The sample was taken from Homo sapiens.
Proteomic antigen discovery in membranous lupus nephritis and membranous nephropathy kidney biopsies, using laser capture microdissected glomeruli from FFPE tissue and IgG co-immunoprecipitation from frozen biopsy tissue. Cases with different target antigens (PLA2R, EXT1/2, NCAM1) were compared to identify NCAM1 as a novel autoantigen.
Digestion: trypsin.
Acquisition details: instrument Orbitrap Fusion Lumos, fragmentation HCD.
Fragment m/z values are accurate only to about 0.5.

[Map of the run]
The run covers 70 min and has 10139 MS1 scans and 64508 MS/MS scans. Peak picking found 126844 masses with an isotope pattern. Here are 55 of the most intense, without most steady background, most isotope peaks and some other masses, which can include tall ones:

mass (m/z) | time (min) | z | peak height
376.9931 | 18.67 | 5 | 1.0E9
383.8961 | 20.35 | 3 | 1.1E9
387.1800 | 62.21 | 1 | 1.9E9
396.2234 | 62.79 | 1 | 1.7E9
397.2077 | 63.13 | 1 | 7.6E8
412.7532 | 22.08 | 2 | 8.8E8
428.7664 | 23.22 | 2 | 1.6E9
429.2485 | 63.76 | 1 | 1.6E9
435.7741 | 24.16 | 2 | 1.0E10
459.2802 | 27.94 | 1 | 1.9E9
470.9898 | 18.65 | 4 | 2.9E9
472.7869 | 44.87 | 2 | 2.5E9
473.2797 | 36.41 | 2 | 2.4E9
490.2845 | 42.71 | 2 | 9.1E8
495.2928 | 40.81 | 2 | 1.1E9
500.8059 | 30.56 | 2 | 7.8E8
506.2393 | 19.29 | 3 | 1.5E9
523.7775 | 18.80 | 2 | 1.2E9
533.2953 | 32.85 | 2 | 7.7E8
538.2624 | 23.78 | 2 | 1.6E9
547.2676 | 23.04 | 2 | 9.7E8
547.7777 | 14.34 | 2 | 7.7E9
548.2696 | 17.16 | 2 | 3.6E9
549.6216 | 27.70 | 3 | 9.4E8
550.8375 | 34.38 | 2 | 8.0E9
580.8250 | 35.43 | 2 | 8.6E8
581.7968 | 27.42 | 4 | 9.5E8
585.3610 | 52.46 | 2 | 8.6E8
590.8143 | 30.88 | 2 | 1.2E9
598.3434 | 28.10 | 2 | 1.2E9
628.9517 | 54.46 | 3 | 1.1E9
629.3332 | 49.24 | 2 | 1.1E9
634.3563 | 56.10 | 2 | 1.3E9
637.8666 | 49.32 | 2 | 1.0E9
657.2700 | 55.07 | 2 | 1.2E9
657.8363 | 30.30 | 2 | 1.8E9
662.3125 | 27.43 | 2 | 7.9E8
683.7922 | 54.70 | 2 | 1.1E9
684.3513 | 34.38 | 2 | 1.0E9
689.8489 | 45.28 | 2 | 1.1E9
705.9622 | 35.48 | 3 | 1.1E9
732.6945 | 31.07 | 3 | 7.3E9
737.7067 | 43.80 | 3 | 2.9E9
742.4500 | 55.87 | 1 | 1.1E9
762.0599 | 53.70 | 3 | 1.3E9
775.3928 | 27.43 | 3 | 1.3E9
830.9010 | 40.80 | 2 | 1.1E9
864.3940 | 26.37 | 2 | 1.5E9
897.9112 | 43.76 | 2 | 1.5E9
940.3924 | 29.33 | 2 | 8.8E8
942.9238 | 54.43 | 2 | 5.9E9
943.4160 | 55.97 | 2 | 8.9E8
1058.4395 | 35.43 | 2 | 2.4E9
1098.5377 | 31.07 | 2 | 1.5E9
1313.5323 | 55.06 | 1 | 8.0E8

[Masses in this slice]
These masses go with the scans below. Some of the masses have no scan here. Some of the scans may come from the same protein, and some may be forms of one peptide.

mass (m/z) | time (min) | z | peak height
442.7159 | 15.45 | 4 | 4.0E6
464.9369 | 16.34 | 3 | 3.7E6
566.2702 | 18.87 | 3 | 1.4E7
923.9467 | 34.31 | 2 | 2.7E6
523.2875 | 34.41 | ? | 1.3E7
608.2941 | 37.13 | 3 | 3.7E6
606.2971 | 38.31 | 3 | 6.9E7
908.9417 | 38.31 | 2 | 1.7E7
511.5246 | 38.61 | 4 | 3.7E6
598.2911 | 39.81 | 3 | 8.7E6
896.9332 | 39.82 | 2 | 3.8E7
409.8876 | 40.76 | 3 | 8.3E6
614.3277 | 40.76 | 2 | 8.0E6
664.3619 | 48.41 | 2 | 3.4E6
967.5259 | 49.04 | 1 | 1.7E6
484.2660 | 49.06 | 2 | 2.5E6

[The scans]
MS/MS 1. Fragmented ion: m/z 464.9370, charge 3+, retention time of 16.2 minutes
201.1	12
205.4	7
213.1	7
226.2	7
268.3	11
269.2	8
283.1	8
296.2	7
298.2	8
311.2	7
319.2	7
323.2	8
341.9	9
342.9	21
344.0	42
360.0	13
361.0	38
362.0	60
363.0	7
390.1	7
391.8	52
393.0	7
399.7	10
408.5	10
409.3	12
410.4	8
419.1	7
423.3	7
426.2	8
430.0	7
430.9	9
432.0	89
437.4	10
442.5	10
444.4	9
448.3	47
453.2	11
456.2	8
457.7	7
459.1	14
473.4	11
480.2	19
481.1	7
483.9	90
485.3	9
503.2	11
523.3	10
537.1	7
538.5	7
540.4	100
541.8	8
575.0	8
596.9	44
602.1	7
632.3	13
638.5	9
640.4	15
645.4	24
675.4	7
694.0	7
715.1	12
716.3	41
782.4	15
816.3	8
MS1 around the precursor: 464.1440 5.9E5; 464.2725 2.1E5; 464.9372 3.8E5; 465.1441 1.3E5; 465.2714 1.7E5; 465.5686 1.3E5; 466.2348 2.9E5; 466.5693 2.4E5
Candidate: EAILAIHK(me)EAQR, good
Marked peaks: y4 at 503.2, y5 at 645.4, y6 at 782.4, y6++ at 391.8, y7++ at 448.3, y8++ at 483.9, y9++ at 540.4, y9+++ at 361.0, y10++ at 596.9, y11++ at 632.3, b2 at 201.1, b3-H2O at 296.2, b4-H2O at 409.3, prec-H2O+++ at 459.1

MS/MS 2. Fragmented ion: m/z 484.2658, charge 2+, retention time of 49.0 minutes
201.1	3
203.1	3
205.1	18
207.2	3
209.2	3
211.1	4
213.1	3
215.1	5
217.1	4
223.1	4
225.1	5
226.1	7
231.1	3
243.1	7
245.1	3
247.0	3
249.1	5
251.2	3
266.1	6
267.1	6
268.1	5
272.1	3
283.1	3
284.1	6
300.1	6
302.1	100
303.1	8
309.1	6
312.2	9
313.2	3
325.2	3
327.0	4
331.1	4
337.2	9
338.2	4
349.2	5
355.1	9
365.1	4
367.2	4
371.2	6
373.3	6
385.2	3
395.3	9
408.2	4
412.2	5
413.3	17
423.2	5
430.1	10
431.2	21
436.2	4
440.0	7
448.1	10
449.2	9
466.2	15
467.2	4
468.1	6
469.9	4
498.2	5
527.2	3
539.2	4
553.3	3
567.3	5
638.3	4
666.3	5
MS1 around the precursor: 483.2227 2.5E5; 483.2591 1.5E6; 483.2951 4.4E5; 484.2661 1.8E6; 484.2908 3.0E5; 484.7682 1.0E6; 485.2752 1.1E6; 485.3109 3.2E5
Candidate: VVLEGPAPW, firm
Marked peaks: y1 at 205.1, y2 at 302.1, y3 at 373.3, y5 at 527.2, b3 at 312.2, b5 at 498.2, b7 at 666.3, y3-H2O at 355.1, b4-H2O at 423.2, a4 at 413.3

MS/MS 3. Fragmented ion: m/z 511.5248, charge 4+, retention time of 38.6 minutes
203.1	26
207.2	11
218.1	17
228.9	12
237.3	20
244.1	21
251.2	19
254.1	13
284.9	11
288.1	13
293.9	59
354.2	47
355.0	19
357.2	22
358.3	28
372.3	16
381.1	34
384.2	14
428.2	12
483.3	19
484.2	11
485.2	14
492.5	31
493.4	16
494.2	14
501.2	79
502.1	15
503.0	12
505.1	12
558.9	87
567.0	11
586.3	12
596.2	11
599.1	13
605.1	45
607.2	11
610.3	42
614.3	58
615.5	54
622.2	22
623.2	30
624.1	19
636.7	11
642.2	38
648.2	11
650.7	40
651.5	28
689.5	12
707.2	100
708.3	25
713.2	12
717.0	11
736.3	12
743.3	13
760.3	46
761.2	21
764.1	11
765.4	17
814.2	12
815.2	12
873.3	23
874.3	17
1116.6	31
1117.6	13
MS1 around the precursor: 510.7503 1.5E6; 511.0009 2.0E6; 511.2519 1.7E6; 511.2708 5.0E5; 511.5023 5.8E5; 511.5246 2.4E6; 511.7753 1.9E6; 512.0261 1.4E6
Candidate: TEK(me)QLEAIDQLHLEYAK, fair; or TE(me)KQLEAIDQLHLEYAK, speculative
Too few site-determining ions to place the modification firmly.
Marked peaks (top candidate): y2 at 218.1, y3 at 381.1, y5 at 623.2, y6 at 760.3, y7 at 873.3, y9 at 1116.6, y9++ at 558.9, y11++ at 650.7, y15+++ at 605.1, b4++ at 251.2, b5 at 614.3, b6++ at 372.3, b11++ at 642.2, a2 at 203.1, b4 or y8++ at 501.2, a5 or b10++ at 586.3, b6 or y6-NH3 at 743.3, y6 isotope at 761.2, y7 isotope at 874.3, y9 isotope at 1117.6

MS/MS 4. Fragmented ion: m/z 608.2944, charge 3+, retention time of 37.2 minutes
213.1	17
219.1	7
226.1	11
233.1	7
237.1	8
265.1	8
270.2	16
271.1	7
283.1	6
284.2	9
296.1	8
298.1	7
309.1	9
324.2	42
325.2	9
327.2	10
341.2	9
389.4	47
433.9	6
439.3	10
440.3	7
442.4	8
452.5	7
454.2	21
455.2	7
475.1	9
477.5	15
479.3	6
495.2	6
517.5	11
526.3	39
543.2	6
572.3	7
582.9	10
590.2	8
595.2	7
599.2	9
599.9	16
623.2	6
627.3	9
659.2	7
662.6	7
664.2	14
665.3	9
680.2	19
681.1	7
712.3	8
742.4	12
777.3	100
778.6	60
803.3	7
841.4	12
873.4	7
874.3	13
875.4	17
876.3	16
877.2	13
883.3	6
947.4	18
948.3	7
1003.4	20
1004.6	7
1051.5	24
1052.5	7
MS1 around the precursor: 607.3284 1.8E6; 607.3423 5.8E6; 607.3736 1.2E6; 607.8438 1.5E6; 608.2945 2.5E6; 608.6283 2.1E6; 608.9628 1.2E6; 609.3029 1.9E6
Candidate: unassigned

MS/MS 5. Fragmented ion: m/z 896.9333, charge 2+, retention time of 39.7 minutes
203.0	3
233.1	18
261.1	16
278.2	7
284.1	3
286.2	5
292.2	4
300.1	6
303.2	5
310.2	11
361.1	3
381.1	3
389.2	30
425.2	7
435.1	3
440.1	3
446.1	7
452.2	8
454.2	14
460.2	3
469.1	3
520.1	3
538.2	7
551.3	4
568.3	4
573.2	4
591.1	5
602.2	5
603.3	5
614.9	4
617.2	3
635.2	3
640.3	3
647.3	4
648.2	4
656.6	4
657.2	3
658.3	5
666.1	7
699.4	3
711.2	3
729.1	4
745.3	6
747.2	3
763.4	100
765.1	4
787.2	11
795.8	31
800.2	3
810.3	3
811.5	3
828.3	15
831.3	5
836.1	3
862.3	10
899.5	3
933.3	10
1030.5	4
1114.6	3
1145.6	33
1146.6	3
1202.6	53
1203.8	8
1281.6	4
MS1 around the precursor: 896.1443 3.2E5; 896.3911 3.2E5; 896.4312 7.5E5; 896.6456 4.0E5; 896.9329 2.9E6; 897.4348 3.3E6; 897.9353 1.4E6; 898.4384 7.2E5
Candidate: MAPYQGPDAVPGALDYK, firm
Marked peaks: y2 at 310.2, y3 at 425.2, y4 at 538.2, y7 at 763.4, y8 at 862.3, y9 at 933.3, y11 at 1145.6, y12 at 1202.6, y15++ at 795.8, y16++ at 831.3, b2 at 203.0, b3 at 300.1, b7 at 745.3, y2-H2O at 292.2, a4 at 435.1, y11 isotope at 1146.6, y12 isotope at 1203.8

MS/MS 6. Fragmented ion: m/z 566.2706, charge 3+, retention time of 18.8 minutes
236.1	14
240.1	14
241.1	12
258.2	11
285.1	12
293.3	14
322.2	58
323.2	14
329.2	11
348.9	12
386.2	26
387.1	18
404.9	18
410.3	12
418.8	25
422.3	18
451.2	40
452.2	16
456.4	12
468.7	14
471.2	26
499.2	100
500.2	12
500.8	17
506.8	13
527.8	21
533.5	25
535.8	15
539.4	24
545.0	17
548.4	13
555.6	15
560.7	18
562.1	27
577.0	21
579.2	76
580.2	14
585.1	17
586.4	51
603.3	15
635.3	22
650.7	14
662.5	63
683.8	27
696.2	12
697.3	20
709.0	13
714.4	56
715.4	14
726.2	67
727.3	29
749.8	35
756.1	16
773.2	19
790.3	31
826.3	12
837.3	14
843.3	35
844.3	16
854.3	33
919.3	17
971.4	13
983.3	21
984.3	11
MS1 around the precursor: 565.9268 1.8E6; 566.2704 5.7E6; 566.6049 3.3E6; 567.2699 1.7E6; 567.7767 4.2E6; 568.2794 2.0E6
Candidate: DAK(me)GISQEQM(ox)QEFR, fair; or D(me)AKGISQEQM(ox)QEFR, speculative
Too few site-determining ions to place the modification firmly.
Marked peaks (top candidate): y2 at 322.2, y3 at 451.2, y4 at 579.2, y5 at 726.2, y6 at 854.3, y7 at 983.3, y12++ at 756.1, b3 at 329.2, b4 at 386.2, b5 at 499.2, b7 at 714.4, b8 at 843.3, b8++ at 422.3, b9 at 971.4, y6-NH3 at 837.3, a5 at 471.2, y3 isotope at 452.2, b5 isotope at 500.2, y4 isotope at 580.2, b7 isotope at 715.4, y5 isotope at 727.3, b8 isotope at 844.3, y7 isotope at 984.3

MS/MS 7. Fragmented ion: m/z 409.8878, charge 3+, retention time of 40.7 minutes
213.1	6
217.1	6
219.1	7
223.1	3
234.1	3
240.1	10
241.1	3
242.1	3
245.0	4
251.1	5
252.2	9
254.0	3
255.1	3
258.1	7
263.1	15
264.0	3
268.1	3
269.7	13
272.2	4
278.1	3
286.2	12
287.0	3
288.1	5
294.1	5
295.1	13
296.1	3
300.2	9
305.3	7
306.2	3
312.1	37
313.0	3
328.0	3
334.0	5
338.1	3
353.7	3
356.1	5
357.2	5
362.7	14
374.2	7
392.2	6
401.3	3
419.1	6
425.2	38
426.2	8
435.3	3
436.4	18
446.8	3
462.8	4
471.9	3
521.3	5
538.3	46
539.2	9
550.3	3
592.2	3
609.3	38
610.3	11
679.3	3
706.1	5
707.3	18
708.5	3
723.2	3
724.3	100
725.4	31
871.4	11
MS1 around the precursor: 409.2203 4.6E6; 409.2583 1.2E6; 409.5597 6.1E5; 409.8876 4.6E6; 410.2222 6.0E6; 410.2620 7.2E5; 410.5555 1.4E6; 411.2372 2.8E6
Candidate: DGLAFN(deam)ALIHR, good
Marked peaks: y2 at 312.1, y3 at 425.2, y4 at 538.3, y4++ at 269.7, y5 at 609.3, y5++ at 305.3, y6 at 724.3, y6++ at 362.7, y7 at 871.4, y7++ at 436.4, y8++ at 471.9, b3 at 286.2, b4 at 357.2, y2-H2O at 294.1, y2-NH3 at 295.1, y4-NH3 at 521.3, b3-H2O at 268.1, a3 at 258.1, y3 isotope at 426.2, y4 isotope at 539.2, y5 isotope at 610.3, y6 isotope at 725.4

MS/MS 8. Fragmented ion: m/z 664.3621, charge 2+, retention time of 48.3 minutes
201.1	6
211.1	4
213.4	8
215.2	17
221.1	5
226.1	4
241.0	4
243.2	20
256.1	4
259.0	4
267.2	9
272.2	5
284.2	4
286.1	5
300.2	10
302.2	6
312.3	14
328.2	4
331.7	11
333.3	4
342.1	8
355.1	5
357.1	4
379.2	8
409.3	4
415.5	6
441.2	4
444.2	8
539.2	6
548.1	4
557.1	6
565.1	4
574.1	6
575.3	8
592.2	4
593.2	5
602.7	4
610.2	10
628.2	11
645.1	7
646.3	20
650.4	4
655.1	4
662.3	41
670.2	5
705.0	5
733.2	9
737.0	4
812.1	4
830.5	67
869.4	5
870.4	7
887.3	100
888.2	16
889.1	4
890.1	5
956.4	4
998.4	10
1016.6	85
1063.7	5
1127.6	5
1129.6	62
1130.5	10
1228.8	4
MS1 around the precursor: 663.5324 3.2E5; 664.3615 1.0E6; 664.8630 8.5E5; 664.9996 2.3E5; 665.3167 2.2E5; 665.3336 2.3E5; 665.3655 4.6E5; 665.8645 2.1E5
Against scan 2, this peptide measures about 360.19 Da heavier. The peaks in common include scan 2's b3. Shifted by that mass: scan 2's y2 to 662.3 (y5 here), y3 to 733.2 (y6 here), y5 to 887.3 (y8 here).
Candidate: VVLEGPAPWGFR, firm
Marked peaks: y3 at 379.2, y5 at 662.3, y6 at 733.2, y7 at 830.5, y8 at 887.3, y8++ at 444.2, y9 at 1016.6, y10 at 1129.6, y11 at 1228.8, b3 at 312.3, b4 at 441.2, y8-H2O at 869.4, y8-NH3 at 870.4, y9-H2O at 998.4, a3 at 284.2, y8 isotope at 888.2, y10 isotope at 1130.5

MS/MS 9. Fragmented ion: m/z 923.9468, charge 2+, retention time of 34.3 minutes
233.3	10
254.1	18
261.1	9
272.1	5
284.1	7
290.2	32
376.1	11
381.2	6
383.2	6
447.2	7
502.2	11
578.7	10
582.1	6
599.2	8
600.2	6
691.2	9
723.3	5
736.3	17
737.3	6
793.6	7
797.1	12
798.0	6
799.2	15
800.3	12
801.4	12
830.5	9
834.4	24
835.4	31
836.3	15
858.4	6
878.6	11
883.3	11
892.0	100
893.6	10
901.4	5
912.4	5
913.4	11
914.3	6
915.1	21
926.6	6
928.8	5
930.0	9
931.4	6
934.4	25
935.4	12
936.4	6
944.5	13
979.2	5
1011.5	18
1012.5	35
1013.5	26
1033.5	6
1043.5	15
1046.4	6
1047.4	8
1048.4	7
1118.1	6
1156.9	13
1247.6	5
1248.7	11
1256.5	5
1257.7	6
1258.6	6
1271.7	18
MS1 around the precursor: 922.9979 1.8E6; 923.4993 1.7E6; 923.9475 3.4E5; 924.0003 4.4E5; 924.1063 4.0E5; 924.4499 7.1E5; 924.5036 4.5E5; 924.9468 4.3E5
Candidate: M(ox)LDAEDIVNTARPDE(me)K, fair; or M(ox)LDAEDIVNTARPDEK(me), speculative
Too few site-determining ions to place the modification firmly.
Marked peaks (top candidate): y2 at 290.2, y4 at 502.2, y7 at 830.5, y8 at 944.5, y9 at 1043.5, y10++ at 578.7, y11 at 1271.7, y13++ at 736.3, b2 at 261.1, b3 at 376.1, b4 at 447.2, b6 at 691.2, y2-H2O at 272.1, y8-H2O at 926.6, a2 at 233.3, prec-H2O++ at 915.1

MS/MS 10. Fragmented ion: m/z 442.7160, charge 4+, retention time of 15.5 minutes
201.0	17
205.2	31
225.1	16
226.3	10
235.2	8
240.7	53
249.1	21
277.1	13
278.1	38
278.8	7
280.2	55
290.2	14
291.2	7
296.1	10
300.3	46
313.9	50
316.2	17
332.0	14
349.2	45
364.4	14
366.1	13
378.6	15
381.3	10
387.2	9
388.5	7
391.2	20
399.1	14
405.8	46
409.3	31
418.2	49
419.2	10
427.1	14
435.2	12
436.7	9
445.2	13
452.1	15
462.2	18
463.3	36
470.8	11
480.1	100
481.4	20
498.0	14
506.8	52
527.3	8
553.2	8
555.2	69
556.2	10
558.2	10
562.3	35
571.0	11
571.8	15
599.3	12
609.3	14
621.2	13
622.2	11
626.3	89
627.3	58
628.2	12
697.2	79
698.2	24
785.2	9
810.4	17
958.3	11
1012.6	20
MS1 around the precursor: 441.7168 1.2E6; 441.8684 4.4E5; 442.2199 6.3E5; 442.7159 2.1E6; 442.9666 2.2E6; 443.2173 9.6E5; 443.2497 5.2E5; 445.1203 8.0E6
Candidate: K(me)HEAFESDLAAHQDR, tentative; or KHE(me)AFESDLAAHQDR, speculative
Too few site-determining ions to place the modification firmly.
Marked peaks (top candidate): y2 at 290.2, y3 at 418.2, y4 at 555.2, y4++ at 278.1, y5 at 626.3, y6 at 697.2, y6++ at 349.2, y7 at 810.4, y7++ at 405.8, y8++ at 463.3, y9 at 1012.6, y9++ at 506.8, b2 at 280.2, b3 at 409.3, b3++ at 205.2, b4++ at 240.7, b6++ at 378.6, b8 at 958.3, b3-H2O at 391.2, b4-H2O at 462.2, b8-H2O++ at 470.8, b9-H2O++ at 527.3, a3 or y10+++ at 381.3, b8++ or b4 at 480.1, b5-H2O or y5-NH3 at 609.3, y3 isotope at 419.2, y4 isotope at 556.2, y6 isotope at 698.2

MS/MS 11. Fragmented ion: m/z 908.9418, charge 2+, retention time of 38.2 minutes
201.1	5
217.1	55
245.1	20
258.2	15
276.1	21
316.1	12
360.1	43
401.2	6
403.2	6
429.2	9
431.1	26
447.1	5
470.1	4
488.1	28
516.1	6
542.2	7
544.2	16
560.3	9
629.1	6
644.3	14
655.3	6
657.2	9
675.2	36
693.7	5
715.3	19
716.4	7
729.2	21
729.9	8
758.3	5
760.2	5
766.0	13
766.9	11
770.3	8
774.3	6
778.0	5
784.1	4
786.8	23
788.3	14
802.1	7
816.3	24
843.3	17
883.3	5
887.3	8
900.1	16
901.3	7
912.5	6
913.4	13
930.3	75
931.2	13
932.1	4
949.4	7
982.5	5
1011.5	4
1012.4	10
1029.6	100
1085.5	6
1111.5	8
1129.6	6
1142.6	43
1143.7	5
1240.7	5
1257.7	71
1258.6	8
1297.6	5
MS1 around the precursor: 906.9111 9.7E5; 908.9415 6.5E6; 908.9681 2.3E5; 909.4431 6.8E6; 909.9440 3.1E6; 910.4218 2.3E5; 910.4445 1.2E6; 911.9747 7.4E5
Candidate: MLDAEDIVNTARPDEK, firm
Marked peaks: y2 at 276.1, y4 at 488.1, y5 at 644.3, y6 at 715.3, y7 at 816.3, y8 at 930.3, y9 at 1029.6, y10 at 1142.6, y11 at 1257.7, y13++ at 729.2, y14++ at 786.8, y15++ at 843.3, b2 at 245.1, b3 at 360.1, b4 at 431.1, b5 at 560.3, b6 at 675.2, b7 at 788.3, b8 at 887.3, y4-H2O at 470.1, y8-H2O at 912.5, y8-NH3 at 913.4, y9-H2O at 1011.5, y9-NH3 at 1012.4, b5-H2O at 542.2, b6-H2O at 657.2, b7-H2O at 770.3, b10-NH3 at 1085.5, a2 at 217.1, a4 at 403.2, a7 at 760.2, prec-H2O++ at 900.1, y6 isotope at 716.4, y8 isotope at 931.2, y10 isotope at 1143.7, y11 isotope at 1258.6

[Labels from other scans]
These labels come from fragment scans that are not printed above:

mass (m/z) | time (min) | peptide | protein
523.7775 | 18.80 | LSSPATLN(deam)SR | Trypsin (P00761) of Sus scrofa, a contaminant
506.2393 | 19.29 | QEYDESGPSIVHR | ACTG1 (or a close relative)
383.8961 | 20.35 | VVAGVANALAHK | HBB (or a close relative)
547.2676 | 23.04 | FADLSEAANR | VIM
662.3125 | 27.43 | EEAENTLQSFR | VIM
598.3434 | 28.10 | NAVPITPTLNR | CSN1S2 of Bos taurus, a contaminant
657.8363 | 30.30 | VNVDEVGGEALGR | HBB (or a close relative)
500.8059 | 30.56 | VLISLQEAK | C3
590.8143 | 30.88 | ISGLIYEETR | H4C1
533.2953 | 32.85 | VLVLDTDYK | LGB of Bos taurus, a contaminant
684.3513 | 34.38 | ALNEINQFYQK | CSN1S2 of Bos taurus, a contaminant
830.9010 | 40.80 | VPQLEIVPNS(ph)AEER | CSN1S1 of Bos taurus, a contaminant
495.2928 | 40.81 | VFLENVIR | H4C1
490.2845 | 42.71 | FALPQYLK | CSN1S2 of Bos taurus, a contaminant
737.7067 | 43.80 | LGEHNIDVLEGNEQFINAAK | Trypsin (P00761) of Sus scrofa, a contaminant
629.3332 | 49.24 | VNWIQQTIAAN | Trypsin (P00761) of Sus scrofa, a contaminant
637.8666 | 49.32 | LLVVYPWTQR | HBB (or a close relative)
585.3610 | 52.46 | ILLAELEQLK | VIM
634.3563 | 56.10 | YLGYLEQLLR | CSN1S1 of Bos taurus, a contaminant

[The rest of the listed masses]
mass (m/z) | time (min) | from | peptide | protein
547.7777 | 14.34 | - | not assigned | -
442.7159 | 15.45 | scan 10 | K(me)HEAFESDLAAHQDR (site uncertain) | ACTN4 (or a close relative)
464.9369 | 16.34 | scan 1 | EAILAIHK(me)EAQR | ACTN4
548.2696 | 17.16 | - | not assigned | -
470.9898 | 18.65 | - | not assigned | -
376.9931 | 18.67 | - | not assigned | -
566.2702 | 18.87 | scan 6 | DAK(me)GISQEQM(ox)QEFR (site uncertain) | ACTN4
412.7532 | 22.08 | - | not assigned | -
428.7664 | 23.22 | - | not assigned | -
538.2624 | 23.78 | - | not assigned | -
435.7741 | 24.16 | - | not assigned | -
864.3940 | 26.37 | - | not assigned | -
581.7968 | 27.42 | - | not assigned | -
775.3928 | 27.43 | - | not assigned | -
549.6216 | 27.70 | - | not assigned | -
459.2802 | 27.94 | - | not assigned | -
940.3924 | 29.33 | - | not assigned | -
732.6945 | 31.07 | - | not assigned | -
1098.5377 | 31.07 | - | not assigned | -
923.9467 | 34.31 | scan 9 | M(ox)LDAEDIVNTARPDE(me)K (site uncertain) | ACTN4
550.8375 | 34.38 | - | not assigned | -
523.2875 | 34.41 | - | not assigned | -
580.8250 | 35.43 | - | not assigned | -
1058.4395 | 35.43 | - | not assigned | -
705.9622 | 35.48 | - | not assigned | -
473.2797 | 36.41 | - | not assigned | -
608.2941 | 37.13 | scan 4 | not assigned | -
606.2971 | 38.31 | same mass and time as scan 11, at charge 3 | MLDAEDIVNTARPDEK | ACTN4
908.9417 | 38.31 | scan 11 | MLDAEDIVNTARPDEK | ACTN4
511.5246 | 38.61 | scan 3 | TEK(me)QLEAIDQLHLEYAK (site uncertain) | ACTN4
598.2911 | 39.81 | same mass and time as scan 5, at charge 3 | MAPYQGPDAVPGALDYK | ACTN4
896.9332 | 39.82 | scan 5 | MAPYQGPDAVPGALDYK | ACTN4
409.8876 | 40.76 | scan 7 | DGLAFN(deam)ALIHR | ACTN4 (or a close relative)
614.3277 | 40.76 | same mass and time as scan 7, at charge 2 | DGLAFN(deam)ALIHR | ACTN4 (or a close relative)
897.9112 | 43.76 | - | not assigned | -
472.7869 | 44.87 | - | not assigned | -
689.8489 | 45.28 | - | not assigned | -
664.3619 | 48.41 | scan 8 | VVLEGPAPWGFR | PDLIM7
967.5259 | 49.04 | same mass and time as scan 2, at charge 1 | VVLEGPAPW | PDLIM7
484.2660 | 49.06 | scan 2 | VVLEGPAPW | PDLIM7
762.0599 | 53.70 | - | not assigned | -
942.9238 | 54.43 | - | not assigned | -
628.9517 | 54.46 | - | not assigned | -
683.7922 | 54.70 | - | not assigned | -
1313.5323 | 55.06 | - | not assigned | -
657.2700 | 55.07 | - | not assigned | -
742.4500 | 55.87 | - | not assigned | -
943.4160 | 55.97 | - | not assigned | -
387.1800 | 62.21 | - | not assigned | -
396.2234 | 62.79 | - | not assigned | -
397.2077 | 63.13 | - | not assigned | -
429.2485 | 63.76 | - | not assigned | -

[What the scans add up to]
- Scans 1, 3, 5, 6, 7, 9, 10 and 11: 7 peptides of Alpha-actinin-4 (ACTN4, O43707). These scans cover residues 194-204, 240-255, 455-469, 519-535, 585-596, 758-771 and 883-899 of its 911 residues. 2 of the peptides could also come from a close relative.
- Scans 2 and 8: 2 peptides of PDZ and LIM domain protein 7 (PDLIM7, Q9NR12). These scans cover residues 6-17 of its 457 residues.